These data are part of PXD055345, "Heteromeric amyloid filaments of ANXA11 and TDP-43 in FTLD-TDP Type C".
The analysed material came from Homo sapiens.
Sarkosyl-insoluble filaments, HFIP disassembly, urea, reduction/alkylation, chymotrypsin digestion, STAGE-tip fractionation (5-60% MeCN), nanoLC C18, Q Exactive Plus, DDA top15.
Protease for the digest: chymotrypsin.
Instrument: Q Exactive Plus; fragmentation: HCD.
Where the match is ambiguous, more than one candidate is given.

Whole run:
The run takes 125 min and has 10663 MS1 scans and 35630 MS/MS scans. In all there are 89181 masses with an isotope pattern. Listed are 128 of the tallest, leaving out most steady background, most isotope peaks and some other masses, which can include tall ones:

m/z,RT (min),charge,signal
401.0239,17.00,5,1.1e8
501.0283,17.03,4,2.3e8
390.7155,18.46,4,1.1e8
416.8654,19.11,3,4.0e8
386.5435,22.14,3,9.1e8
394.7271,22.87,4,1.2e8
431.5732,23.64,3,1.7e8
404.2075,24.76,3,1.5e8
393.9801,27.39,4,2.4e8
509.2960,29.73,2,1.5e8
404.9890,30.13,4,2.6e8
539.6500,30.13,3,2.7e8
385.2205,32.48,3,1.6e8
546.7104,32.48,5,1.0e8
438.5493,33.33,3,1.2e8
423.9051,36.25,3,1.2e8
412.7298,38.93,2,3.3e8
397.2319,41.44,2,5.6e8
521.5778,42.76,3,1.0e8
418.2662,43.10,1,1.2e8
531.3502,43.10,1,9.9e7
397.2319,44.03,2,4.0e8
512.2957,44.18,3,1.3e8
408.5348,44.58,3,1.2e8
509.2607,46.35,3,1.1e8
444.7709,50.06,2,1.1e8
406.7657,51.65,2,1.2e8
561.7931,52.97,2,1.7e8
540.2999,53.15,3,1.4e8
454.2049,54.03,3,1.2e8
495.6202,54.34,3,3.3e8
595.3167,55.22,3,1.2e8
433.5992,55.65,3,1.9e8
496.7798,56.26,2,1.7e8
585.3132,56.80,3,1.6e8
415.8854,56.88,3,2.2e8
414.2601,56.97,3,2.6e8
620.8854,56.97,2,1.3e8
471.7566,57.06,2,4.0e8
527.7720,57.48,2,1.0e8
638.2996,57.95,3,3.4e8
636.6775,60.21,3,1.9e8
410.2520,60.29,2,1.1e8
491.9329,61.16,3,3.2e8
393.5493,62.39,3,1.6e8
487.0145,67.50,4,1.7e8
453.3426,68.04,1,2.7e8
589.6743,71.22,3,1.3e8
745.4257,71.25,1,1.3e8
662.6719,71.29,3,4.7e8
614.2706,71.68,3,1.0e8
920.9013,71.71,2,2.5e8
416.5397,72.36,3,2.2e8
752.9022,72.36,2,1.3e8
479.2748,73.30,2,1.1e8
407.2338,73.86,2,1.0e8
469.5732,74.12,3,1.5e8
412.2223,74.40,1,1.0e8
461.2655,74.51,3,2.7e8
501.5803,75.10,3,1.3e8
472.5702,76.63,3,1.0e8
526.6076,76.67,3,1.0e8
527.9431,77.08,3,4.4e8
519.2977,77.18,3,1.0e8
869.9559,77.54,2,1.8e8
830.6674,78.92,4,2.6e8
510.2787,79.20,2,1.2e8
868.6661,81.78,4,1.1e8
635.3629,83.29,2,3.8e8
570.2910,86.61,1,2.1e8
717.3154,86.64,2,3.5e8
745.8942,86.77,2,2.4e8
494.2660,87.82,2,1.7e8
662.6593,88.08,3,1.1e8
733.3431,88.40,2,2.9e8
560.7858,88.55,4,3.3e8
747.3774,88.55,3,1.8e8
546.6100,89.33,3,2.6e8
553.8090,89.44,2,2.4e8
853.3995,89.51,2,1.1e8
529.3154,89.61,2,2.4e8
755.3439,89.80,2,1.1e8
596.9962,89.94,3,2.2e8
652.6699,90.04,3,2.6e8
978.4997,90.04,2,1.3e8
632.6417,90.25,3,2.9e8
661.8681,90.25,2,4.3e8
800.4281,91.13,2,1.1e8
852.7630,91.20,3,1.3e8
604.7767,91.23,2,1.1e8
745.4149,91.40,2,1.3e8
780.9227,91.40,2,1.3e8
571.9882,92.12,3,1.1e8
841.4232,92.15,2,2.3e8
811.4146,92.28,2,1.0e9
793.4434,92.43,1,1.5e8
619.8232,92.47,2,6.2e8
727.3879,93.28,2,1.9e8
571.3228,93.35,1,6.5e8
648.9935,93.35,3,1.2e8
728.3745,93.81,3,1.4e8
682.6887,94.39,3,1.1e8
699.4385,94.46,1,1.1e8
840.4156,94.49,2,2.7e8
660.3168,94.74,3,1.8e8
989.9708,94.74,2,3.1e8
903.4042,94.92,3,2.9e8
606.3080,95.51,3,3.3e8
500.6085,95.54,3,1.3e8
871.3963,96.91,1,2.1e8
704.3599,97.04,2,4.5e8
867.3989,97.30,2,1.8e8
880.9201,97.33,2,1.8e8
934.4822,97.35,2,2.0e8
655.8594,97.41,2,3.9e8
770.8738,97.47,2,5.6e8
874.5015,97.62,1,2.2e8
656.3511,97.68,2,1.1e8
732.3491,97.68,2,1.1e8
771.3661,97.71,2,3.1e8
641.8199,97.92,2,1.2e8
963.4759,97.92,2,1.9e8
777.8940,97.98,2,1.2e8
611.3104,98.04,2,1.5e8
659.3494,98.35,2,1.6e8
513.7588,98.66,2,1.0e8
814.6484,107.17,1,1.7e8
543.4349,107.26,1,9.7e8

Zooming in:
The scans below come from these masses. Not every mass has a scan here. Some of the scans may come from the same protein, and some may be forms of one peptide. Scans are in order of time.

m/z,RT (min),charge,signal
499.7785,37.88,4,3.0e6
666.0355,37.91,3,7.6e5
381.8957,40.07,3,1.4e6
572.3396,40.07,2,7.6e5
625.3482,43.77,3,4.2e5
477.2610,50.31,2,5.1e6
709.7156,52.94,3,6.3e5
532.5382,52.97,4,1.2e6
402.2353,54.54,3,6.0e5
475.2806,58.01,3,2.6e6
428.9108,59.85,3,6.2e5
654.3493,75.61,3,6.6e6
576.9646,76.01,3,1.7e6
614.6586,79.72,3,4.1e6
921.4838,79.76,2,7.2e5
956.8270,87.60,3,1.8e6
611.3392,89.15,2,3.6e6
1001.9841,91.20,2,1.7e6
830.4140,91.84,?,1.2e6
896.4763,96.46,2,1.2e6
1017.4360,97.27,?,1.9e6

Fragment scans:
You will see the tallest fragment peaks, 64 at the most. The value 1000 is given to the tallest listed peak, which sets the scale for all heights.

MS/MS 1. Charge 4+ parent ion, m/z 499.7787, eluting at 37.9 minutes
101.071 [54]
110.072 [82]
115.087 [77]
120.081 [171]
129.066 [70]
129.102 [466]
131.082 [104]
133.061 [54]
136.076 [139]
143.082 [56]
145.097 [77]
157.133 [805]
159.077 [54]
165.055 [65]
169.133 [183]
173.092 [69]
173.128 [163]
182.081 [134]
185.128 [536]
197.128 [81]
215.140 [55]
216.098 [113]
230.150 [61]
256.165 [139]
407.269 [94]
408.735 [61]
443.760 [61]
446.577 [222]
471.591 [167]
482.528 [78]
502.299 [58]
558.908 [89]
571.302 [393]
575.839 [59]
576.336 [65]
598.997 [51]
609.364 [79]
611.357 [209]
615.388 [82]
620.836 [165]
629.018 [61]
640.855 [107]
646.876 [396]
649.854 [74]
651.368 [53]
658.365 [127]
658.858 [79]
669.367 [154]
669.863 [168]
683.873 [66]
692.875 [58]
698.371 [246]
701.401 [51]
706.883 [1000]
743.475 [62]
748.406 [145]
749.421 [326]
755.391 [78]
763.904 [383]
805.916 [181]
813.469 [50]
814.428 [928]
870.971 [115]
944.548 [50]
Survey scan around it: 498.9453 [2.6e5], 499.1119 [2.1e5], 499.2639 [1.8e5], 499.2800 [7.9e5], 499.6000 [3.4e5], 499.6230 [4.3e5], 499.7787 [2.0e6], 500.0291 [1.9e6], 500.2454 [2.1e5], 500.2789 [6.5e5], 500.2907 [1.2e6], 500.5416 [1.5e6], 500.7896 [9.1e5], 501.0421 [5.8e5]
Ranked matches:
1. IAAITNPSQRAEVERVKN - fairly high
Identified fragments: 706.883 y12++, 814.428 y14++, 157.133 a2, 185.128 b2, 763.904 y13++, 698.371 y12-NH3++, 805.916 y14-NH3++, 471.591 y12+++, 256.165 b3, 870.971 y15++, 216.098 int TN, 131.082 y2++, 197.128 int IT-H2O, 755.391 y13-NH3++, 115.087 int AA-CO, 143.082 int AA, 215.140 int IT, 133.061 y1, 101.071 imm. Q

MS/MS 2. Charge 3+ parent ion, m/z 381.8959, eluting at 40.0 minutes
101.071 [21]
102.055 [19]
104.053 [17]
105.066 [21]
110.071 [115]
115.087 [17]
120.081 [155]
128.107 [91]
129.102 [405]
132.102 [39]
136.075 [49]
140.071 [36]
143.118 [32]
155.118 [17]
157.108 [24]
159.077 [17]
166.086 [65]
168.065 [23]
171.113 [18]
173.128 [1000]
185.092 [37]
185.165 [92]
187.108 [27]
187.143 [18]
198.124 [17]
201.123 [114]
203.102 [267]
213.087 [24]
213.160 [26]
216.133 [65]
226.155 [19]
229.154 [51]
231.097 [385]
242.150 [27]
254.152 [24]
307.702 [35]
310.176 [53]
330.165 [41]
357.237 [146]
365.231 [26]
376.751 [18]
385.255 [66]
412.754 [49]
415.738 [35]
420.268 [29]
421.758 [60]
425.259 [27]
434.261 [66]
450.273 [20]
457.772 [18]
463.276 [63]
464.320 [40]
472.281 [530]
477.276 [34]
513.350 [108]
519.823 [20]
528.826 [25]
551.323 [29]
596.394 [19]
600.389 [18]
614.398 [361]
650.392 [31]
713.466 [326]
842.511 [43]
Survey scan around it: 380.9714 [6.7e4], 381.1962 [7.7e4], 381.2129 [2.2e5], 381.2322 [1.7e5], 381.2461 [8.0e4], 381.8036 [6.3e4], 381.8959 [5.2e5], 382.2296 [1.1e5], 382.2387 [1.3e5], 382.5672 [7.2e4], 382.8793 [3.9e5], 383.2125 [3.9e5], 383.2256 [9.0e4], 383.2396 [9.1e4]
Ranked matches:
1. SITEVTKRPL - high
Identified fragments: 173.128 a2, 472.281 y8++, 231.097 int TE, 614.398 y5, 713.466 y6, 203.102 int TE-CO, 357.237 y6++, 201.123 b2, 513.350 y4, 385.255 y3, 463.276 y8-H2O++, 421.758 y7++, 229.154 y2, 412.754 y7-H2O++, 842.511 y7, 330.165 int TEV, 132.102 y1, 307.702 y5++, 528.826 y9++, 213.087 int TE-H2O, 519.823 y9-H2O++, 102.055 imm. E

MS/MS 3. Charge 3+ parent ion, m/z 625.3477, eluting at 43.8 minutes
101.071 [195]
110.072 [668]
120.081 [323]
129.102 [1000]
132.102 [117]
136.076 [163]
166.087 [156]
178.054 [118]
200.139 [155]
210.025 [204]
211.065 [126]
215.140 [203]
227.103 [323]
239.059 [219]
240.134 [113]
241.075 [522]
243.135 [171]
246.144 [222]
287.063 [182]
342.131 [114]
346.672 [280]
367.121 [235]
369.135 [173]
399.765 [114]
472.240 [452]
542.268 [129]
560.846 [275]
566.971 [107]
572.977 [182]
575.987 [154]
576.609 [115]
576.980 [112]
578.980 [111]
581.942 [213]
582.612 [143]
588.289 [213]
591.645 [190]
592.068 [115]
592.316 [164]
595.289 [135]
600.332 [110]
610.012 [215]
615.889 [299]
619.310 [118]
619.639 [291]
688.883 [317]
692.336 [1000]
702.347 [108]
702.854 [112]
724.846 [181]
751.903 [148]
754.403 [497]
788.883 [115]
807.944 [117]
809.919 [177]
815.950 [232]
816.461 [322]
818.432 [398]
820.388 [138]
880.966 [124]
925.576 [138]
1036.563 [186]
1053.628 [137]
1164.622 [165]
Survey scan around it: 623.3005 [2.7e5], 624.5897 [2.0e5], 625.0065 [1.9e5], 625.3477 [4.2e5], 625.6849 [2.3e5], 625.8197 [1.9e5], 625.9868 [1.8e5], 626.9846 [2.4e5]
Ranked matches:
1. LEKSRVIVQQPGERSF isolated at M+1 - fairly high
Identified fragments: 692.336 y6, 120.081 imm. F, 346.672 y6++, 815.950 y14++, 215.140 a2, 101.071 imm. Q, 243.135 b2, 166.087 y1, 751.903 y13++, 820.388 y7, 925.576 b8, 1053.628 b9, 595.289 y5

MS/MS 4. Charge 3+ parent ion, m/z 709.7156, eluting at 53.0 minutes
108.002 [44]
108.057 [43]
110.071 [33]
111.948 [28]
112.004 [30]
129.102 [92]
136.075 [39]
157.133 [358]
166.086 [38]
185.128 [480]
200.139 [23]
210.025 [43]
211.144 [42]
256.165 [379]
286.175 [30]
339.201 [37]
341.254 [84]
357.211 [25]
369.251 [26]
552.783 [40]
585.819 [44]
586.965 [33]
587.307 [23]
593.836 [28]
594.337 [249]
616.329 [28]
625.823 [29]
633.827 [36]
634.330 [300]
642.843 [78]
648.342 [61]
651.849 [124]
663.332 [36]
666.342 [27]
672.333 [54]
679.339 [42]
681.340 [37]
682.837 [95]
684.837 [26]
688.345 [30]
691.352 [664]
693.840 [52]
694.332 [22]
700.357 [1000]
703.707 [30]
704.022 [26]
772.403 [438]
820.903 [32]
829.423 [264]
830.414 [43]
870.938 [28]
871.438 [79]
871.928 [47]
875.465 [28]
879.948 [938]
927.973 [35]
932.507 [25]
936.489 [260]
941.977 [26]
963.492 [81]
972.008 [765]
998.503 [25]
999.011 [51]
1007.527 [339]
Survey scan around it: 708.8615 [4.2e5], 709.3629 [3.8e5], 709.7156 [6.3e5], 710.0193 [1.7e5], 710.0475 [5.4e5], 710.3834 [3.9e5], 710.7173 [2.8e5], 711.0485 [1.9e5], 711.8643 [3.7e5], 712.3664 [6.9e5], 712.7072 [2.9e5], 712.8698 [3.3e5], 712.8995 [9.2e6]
Compared with scan 1, this peptide measures about 131.04 Da heavier. Shared peaks include that scan's b2 and b3. Moved by the same mass, divided by the ion's charge: scan 1's y12++ to 772.403 (y13++ here), y13++ to 829.423 (y14++ here), y14++ to 879.948 (y15++ here), y15++ to 936.489 (y16++ here).
Ranked matches:
1. IAAITNPSQRAEVERVKNM - high
Identified fragments: 879.948 y15++, 972.008 y17++, 185.128 b2, 772.403 y13++, 256.165 b3, 157.133 a2, 1007.527 y18++, 829.423 y14++, 936.489 y16++, 341.254 a4, 963.492 y17-NH3++, 871.438 y15-NH3++, 648.342 y17+++, 999.011 y18-NH3++, 927.973 y16-NH3++, 820.903 y14-NH3++, 703.707 precursor-H2O+++, 286.175 int AIT, 616.329 y10++, 870.938 y15-H2O++, 369.251 b4, 357.211 int AAIT

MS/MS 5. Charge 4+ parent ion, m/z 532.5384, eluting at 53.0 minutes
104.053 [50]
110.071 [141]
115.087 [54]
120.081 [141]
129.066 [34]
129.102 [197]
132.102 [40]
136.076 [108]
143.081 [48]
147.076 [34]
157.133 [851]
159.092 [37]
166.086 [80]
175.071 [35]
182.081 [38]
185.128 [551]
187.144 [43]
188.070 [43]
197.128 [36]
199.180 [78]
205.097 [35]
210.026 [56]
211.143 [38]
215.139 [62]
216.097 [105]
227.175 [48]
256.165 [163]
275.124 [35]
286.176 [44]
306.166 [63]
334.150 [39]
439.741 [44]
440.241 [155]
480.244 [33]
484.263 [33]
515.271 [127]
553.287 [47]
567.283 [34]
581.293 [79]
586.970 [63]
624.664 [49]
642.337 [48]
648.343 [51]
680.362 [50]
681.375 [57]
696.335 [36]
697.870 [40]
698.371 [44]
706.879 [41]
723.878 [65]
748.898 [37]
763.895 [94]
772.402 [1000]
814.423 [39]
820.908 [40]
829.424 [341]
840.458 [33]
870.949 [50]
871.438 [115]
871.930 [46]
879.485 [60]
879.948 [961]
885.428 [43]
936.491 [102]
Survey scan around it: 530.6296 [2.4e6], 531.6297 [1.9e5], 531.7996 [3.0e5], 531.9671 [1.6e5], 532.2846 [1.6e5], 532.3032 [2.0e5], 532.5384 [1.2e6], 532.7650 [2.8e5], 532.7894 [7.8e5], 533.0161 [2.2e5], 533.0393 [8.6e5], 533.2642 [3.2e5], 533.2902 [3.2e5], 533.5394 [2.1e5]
The same neutral mass as scan 4, at another charge and at about the same time. Recurring here: that scan's b2, b3, y13++, y14++, y15++, y16++ and y17+++.
Ranked matches:
1. IAAITNPSQRAEVERVKNM - fairly high
Identified fragments: 772.402 y13++, 879.948 y15++, 157.133 a2, 185.128 b2, 829.424 y14++, 256.165 b3, 515.271 y13+++, 871.438 y15-NH3++, 216.097 int TN, 936.491 y16++, 763.895 y13-NH3++, 723.878 y12++, 586.970 y15+++, 215.139 int IT, 115.087 int AA-CO, 648.343 y17+++, 870.949 y15-H2O++, 680.362 y11++, 104.053 imm. M, 624.664 y16+++, 143.081 int AA, 553.287 y14+++, 286.176 int AIT, 187.144 int IT-CO, 820.908 y14-NH3++, 197.128 int IT-H2O

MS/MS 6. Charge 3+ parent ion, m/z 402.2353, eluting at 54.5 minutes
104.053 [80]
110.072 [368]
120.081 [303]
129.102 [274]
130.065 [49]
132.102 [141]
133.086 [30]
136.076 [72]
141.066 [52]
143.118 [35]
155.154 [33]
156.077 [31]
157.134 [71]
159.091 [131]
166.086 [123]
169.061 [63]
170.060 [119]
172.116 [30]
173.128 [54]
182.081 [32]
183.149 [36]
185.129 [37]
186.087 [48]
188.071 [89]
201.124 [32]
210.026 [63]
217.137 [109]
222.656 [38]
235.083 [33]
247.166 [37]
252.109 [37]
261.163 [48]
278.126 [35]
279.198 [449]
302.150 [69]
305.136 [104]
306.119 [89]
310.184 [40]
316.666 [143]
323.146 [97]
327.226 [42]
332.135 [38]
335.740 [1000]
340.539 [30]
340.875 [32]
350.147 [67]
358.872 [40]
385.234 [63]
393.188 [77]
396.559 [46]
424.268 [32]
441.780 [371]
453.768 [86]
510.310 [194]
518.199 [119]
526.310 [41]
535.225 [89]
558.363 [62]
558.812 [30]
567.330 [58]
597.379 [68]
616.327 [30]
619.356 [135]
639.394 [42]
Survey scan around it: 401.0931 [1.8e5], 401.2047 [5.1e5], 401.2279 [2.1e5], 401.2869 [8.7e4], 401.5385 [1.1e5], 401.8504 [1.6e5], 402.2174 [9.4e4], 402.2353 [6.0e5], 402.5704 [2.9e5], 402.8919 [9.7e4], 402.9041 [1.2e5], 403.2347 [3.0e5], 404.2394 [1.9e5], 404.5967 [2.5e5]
Ranked matches:
1. ANHPDLRRIL - high
Identified fragments: 335.740 y5++, 279.198 y4++, 441.780 y7++, 110.072 imm. H, 510.310 y8++, 132.102 y1, 518.199 b5-NH3, 305.136 b3-H2O, 323.146 b3, 306.119 b3-NH3, 535.225 b5, 350.147 int HPD, 169.061 b2-NH3, 567.330 y9++, 186.087 b2, 396.559 precursor-NH3+++, 327.226 y5-NH3++, 252.109 int NH, 340.875 y8+++ isotope, 340.539 y8+++, 558.812 y9-NH3++

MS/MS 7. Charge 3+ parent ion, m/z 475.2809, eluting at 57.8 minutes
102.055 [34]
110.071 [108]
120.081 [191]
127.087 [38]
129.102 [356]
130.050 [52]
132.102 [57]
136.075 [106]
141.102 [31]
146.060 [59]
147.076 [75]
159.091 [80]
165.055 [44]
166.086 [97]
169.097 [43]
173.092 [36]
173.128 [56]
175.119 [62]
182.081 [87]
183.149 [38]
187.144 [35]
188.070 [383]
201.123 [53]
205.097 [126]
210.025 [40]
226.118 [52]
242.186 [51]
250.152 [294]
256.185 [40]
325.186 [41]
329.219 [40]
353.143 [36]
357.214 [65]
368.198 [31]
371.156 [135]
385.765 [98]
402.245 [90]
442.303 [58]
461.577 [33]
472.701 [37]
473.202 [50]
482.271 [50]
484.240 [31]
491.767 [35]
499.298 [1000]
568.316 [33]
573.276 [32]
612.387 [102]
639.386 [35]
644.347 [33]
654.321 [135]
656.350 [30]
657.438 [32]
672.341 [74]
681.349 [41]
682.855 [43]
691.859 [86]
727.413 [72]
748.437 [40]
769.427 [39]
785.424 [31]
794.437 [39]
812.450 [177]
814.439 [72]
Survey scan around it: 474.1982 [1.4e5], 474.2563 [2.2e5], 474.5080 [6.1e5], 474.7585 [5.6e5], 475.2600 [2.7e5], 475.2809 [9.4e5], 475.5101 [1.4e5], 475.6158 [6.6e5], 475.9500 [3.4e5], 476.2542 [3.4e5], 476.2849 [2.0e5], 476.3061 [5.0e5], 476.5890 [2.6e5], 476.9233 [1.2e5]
Ranked matches:
1. IKSIPASDLPQVR - high
Identified fragments: 499.298 y4, 250.152 y4++, 812.450 b8, 371.156 int PASD, 612.387 y5, 402.245 y3, 727.413 y6, 814.439 y7, 175.119 y1, 442.303 b4, 242.186 b2, 482.271 y4-NH3, 325.186 int PQV, 329.219 b3, 794.437 b8-H2O, 491.767 y9++, 484.240 int PASDL

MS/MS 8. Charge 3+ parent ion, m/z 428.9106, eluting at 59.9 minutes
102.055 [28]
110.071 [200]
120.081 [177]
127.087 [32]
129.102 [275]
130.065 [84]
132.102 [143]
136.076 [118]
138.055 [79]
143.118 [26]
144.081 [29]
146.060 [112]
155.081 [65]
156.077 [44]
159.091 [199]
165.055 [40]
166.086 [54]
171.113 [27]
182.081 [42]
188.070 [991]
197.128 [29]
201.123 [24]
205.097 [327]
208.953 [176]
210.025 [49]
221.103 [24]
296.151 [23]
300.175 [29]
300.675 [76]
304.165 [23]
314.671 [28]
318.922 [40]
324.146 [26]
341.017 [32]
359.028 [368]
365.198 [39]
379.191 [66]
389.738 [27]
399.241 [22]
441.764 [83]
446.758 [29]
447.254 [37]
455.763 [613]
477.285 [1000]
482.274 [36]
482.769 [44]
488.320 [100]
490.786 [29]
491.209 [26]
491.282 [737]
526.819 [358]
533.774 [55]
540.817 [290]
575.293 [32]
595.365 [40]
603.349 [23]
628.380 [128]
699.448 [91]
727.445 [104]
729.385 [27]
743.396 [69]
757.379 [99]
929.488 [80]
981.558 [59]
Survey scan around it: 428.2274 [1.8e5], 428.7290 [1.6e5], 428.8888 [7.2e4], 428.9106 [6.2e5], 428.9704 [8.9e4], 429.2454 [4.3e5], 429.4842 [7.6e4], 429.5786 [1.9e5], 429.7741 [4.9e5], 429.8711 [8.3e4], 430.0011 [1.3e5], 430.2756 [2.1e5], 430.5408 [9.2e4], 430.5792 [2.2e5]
Ranked matches:
1. RSRVLPSNAVW - fairly high
Identified fragments: 491.282 b9++, 455.763 b8++, 205.097 y1, 540.817 b10++, 159.091 imm. W, 981.558 b9, 482.769 b9-NH3++, 595.365 b5-NH3, 447.254 b8-NH3++, 482.274 b9-H2O++, 446.758 b8-H2O++, 389.738 b7-H2O++, 304.165 y2

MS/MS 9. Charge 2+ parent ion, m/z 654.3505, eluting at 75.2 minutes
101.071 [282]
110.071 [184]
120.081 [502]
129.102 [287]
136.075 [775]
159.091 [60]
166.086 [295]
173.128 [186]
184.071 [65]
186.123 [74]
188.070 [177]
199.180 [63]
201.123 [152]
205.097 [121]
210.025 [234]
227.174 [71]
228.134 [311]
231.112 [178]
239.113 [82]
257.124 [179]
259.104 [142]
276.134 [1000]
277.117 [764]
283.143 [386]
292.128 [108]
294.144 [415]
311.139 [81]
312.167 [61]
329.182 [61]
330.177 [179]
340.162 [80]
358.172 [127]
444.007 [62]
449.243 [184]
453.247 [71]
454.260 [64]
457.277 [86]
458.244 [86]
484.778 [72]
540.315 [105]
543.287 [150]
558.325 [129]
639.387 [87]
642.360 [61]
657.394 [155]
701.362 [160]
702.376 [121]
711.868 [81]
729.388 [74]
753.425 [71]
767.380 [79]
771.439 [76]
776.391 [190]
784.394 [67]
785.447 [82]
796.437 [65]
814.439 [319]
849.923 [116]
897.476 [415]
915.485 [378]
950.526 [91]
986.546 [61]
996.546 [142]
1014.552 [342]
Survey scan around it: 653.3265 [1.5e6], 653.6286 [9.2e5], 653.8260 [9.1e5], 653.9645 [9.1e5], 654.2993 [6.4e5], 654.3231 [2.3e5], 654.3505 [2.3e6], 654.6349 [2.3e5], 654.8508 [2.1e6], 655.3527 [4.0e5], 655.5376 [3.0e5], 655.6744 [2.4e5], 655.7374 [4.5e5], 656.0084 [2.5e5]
Ranked matches:
1. GSGGVGKSALTVQF - high
Identified fragments: 276.134 y2-H2O, 277.117 y2-NH3, 120.081 imm. F, 294.144 y2, 897.476 b11-H2O, 915.485 b11, 1014.552 b12, 814.439 b10, 166.086 y1, 101.071 imm. Q, 449.243 b11-H2O++, 330.177 a5, 701.362 b9, 543.287 b7, 259.104 b4, 996.546 b12-H2O, 358.172 b5, 950.526 y9, 458.244 b11++, 340.162 b5-H2O, 184.071 b3-H2O, 796.437 b10-H2O, 329.182 int TVQ

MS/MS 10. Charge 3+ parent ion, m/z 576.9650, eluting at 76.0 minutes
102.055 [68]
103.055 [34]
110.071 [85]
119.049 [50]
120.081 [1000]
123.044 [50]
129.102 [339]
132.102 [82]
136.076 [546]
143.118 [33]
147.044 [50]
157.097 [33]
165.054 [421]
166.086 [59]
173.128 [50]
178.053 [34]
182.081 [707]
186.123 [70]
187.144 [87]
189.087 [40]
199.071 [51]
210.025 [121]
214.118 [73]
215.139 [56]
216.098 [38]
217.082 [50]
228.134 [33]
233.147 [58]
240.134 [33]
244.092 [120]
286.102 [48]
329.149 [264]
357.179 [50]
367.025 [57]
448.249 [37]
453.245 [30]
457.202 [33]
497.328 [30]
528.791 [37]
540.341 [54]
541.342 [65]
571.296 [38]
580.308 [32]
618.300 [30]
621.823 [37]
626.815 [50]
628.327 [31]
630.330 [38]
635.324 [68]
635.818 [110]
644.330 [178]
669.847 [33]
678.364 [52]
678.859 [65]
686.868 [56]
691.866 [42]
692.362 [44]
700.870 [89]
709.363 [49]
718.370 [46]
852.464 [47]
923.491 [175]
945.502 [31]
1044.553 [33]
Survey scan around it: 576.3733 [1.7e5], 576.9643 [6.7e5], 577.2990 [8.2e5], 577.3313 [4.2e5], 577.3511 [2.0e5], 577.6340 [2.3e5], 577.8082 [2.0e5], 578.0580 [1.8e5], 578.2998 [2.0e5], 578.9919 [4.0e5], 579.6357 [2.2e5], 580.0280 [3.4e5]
Ranked matches:
1. ESSAKSKINVNEIFY - high
Identified fragments: 120.081 imm. F, 182.081 y1, 136.076 imm. Y, 329.149 y2, 644.330 b12++, 244.092 int NE, 635.818 b12-NH3++, 700.870 b13++, 214.118 int NV, 186.123 int NV-CO, 635.324 b12-H2O++, 102.055 a1, 199.071 b2-H2O, 357.179 int NEI, 217.082 b2, 286.102 b3-H2O, 718.370 b7, 692.362 b13-NH3++, 691.866 b13-H2O++, 189.087 a2, 216.098 int NE-CO, 228.134 int IN, 457.202 int NVNE, 945.502 b9

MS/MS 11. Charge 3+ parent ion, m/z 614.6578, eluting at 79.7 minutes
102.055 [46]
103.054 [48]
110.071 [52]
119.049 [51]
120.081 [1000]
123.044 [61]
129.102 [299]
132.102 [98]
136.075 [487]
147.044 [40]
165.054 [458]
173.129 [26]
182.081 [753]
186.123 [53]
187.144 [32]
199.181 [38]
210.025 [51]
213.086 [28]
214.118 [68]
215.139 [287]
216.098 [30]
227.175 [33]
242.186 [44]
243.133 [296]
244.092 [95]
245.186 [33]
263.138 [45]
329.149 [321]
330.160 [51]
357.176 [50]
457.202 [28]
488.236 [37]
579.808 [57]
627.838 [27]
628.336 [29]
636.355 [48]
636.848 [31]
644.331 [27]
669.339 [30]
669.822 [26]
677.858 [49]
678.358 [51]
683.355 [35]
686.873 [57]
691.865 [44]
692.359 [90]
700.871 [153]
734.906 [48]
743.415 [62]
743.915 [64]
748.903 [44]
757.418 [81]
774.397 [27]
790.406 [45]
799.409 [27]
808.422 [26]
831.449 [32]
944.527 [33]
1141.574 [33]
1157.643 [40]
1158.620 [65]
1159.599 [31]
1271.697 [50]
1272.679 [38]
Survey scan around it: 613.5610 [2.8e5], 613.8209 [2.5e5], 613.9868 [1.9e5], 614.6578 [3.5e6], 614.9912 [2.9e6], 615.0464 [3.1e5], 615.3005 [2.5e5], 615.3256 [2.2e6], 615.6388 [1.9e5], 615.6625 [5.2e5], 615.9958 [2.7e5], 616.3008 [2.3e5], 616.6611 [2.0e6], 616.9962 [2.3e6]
Compared with scan 10, this peptide measures about 113.08 Da heavier. The peaks in common include that scan's y1 and y2. Moved by the same mass, divided by the ion's charge: that scan's b2 to 330.160 (b3 here), b7 to 831.449 (b8 here), b12++ to 700.871 (b13++ here), b13++ to 757.418 (b14++ here).
Ranked matches:
1. LESSAKSKINVNEIFY - high
Identified fragments: 120.081 imm. F, 182.081 y1, 136.075 imm. Y, 329.149 y2, 243.133 b2, 215.139 a2, 700.871 b13++, 244.092 int NE, 692.359 b13-NH3++, 757.418 b14++, 214.118 int NV, 186.123 int NV-CO, 330.160 b3, 1271.697 b12, 357.176 int NEI, 636.355 b12++, 102.055 imm. E, 242.186 int KI, 691.865 b13-H2O++, 748.903 b14-NH3++, 1157.643 b11, 488.236 b5, 944.527 b9, 831.449 b8, 216.098 int NE-CO, 628.336 b12-NH3++ isotope, 457.202 int NVNE, 627.838 b12-NH3++

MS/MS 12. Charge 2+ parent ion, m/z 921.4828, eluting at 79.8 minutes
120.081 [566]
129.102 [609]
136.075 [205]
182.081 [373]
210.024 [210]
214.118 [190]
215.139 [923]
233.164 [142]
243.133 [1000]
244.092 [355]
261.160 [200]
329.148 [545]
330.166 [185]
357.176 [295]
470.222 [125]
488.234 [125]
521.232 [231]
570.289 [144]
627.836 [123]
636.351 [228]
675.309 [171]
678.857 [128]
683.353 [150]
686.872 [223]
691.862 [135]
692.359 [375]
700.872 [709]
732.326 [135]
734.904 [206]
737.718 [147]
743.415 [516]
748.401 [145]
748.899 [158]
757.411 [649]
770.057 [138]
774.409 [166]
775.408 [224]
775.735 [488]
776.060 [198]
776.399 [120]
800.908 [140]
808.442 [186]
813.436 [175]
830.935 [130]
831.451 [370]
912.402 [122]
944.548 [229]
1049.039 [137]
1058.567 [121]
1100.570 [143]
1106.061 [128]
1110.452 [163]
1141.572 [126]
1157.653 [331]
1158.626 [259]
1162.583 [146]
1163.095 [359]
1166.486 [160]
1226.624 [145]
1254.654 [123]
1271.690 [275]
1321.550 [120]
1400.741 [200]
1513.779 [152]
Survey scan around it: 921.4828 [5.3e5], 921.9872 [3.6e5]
Same neutral mass as scan 11, at another charge and at about the same time. Recurring here: scan 11's b9, b11, b12, b12++, b13++, b14++, y1 and y2.
Ranked matches:
1. LESSAKSKINVNEIFY - high
Identified fragments: 243.133 b2, 215.139 a2, 700.872 b13++, 757.411 b14++, 120.081 imm. F, 329.148 y2, 692.359 b13-NH3++, 182.081 y1, 831.451 b8, 244.092 int NE, 1157.653 b11, 357.176 int NEI, 1271.690 b12, 944.548 b9, 636.351 b12++, 136.075 imm. Y, 261.160 int IF, 1400.741 b13, 214.118 int NV, 330.166 b3, 813.436 b8-H2O, 748.899 b14-NH3++, 748.401 b14-H2O++, 1226.624 y10, 233.164 int IF-CO, 691.862 b13-H2O++, 830.935 b15++, 470.222 b5-H2O, 488.234 b5, 1254.654 b12-NH3, 627.836 b12-NH3++, 1058.567 b10

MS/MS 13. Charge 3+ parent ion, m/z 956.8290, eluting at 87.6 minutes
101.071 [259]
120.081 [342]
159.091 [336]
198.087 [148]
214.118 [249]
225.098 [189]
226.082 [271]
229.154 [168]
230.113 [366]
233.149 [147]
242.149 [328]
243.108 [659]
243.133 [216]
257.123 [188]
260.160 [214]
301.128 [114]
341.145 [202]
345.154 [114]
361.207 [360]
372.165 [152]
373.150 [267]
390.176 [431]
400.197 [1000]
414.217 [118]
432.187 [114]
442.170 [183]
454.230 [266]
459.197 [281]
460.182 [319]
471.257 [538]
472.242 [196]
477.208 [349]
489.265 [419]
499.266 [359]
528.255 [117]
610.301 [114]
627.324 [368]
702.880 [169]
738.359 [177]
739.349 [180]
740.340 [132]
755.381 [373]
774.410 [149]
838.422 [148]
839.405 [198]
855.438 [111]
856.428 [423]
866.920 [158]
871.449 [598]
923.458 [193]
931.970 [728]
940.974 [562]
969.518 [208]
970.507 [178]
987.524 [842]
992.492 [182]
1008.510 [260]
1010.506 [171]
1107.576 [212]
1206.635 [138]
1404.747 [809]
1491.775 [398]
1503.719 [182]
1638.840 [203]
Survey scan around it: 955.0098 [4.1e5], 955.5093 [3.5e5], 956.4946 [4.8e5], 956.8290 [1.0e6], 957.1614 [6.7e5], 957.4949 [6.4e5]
Ranked matches: none found

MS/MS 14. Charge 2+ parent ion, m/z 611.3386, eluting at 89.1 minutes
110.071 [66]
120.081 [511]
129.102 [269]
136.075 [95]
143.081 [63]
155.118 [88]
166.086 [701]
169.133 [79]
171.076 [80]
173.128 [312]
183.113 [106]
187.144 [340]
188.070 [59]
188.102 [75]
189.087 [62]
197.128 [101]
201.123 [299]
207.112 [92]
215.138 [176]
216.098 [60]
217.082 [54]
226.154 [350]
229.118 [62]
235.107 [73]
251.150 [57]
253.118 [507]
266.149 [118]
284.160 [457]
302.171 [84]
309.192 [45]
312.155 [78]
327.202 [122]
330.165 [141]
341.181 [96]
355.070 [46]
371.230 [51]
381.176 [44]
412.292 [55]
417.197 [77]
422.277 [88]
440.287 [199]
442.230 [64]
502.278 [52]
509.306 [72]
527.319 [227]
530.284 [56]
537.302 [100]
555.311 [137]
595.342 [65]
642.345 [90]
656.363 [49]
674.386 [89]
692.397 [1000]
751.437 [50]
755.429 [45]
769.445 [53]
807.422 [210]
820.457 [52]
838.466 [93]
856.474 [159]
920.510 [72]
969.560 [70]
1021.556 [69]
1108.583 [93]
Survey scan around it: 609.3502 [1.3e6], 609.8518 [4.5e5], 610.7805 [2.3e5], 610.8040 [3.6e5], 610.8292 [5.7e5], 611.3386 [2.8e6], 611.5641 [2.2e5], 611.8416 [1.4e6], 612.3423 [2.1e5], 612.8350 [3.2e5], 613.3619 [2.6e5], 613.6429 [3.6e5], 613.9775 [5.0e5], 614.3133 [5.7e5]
Ranked matches:
1. LSTLDPKTISF - high
Identified fragments: 692.397 y6, 166.086 y1, 120.081 imm. F, 253.118 y2, 284.160 b3-H2O, 226.154 int PK, 187.144 int TL-CO, 173.128 a2, 201.123 b2, 527.319 int PKTIS, 807.422 y7, 440.287 int PKTI, 215.138 int TL, 856.474 b8, 330.165 int TLD, 327.202 int PKT, 183.113 b2-H2O, 197.128 int TL-H2O, 341.181 int DPK, 1108.583 y10, 838.466 b8-H2O, 674.386 y6-H2O, 302.171 b3, 171.076 int ST-H2O, 312.155 int TLD-H2O, 417.197 int STLD, 235.107 y2-H2O, 920.510 y8, 969.560 b9, 1021.556 y9, 595.342 y5, 442.230 int DPKT, 189.087 int ST, 229.118 int LD, 530.284 b5, 502.278 y9-H2O++, 309.192 int PKT-H2O, 755.429 b7

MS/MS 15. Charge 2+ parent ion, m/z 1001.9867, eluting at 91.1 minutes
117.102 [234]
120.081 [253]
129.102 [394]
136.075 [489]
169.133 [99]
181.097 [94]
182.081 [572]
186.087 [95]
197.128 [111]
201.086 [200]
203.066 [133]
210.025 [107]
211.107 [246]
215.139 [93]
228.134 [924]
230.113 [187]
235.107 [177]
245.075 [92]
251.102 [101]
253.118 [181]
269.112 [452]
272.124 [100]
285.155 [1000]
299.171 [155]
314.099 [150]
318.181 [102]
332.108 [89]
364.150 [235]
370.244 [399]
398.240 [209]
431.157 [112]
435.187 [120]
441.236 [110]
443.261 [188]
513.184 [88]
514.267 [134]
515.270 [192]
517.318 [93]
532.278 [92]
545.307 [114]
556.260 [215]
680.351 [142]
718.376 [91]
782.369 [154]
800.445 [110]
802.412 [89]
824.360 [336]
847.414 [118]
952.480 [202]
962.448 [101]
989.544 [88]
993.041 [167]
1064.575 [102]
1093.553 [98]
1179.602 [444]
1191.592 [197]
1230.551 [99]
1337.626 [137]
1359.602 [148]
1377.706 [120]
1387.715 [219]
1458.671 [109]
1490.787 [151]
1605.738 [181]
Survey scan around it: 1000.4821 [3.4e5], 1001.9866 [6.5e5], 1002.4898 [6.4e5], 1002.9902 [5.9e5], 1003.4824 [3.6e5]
Ranked matches:
1. VQGIFVEKYDPTIEDSY - high
Identified fragments: 285.155 b3, 228.134 b2, 182.081 y1, 136.075 imm. Y, 269.112 y2, 1179.602 b10, 370.244 a4, 824.360 y7, 120.081 imm. F, 211.107 b2-NH3, 556.260 int PTIED, 398.240 b4, 1605.738 y13, 299.171 int QGI, 1490.787 b13, 314.099 int EDS-H2O, 1359.602 y11, 680.351 b12-H2O++, 203.066 int DS, 1377.706 b12, 545.307 b5, 197.128 int TI-H2O, 441.236 int PTIE, 1458.671 y12, 1064.575 b9, 318.181 int GIF, 251.102 y2-H2O, 1230.551 y10, 186.087 int QG, 215.139 int TI, 245.075 int ED, 332.108 int EDS, 513.184 y4

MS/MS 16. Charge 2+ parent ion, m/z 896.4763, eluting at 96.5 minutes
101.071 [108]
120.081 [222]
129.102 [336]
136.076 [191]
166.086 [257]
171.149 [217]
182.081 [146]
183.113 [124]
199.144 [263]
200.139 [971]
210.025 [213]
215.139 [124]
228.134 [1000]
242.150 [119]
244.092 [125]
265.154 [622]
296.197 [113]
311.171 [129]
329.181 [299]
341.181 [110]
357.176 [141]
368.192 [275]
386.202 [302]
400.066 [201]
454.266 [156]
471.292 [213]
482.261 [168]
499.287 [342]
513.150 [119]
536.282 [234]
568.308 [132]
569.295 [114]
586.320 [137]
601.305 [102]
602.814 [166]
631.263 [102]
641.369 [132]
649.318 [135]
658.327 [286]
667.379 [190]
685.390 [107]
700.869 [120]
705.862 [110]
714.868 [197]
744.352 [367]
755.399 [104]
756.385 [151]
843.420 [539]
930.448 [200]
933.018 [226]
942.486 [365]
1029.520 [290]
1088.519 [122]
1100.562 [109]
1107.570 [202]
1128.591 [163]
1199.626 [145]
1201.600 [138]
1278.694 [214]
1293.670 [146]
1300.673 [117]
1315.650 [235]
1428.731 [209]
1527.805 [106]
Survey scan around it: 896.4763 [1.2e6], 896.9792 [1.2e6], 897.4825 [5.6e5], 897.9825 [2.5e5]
Ranked matches:
1. NLTGLSVSN(deam)GKDQLVVF - fairly high
2. NLTGLSVSNGKDQ(deam)LVVF - very low
Localization is not certain.
Identified fragments, assuming the first: 228.134 b2, 200.139 a2, 265.154 y2, 499.287 b5, 386.202 b4, 329.181 b3, 658.327 b13++, 368.192 b4-H2O, 199.144 int VV, 166.086 y1, 1315.650 b13, 120.081 imm. F, 171.149 int VV-CO, 471.292 a5, 1428.731 b14, 1107.570 y10, 714.868 b14++, 667.379 b7-H2O, 482.261 b5-NH3, 1293.670 y12, 357.176 int DQL, 586.320 b6, 649.318 b13-H2O++, 568.308 b6-H2O, 311.171 b3-H2O, 244.092 int DQ, 215.139 int LT, 242.150 int QL, 569.295 b6-NH3, 705.862 b14-H2O++, 101.071 imm. Q, 685.390 b7, 1527.805 b15, 755.399 b8-NH3

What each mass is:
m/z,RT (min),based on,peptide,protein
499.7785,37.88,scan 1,IAAITNPSQRAEVERVKN,MYO1D
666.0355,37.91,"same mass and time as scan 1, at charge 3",IAAITNPSQRAEVERVKN,MYO1D
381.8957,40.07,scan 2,SITEVTKRPL,MYO1D
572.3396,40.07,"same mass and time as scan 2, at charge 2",SITEVTKRPL,MYO1D
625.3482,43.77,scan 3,LEKSRVIVQQPGERSF isolated at M+1,MYO1D
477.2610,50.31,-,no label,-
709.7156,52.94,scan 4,IAAITNPSQRAEVERVKNM,MYO1D
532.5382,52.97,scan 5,IAAITNPSQRAEVERVKNM,MYO1D
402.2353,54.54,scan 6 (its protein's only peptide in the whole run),ANHPDLRRIL,NDUFS3 (rests on one peptide)
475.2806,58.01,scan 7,IKSIPASDLPQVR,MYO1D
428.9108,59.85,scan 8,RSRVLPSNAVW,ACOT9
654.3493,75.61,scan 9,GSGGVGKSALTVQF,RAP1A (or a close relative)
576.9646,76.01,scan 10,ESSAKSKINVNEIFY,RAP1A (or a close relative)
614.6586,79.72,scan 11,LESSAKSKINVNEIFY,RAP1A (or a close relative)
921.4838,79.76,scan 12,LESSAKSKINVNEIFY,RAP1A (or a close relative)
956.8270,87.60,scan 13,no label,-
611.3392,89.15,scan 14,LSTLDPKTISF,ACOT9
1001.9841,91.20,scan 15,VQGIFVEKYDPTIEDSY,RAP1A (or a close relative)
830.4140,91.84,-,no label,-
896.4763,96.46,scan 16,NLTGLSVSN(deam)GKDQLVVF (site uncertain),MYO1D
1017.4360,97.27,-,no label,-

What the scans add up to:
- Scans 1, 2, 3, 4, 5, 7 and 16: 6 peptides of Unconventional myosin-Id (MYO1D, O94832). These scans cover residues 119-137, 186-201, 553-562, 789-801 and 903-919 of its 1006 residues.
- Scans 8 and 14: 2 peptides of Acyl-coenzyme A thioesterase 9, mitochondrial (ACOT9, Q9Y305). These scans cover residues 266-287 of its 439 residues.
- Scans 9, 10, 11, 12 and 15: 4 peptides of Ras-related protein Rap-1A (RAP1A, P62834). These scans cover residues 10-40 and 144-159 of its 184 residues. Each could also come from a close relative.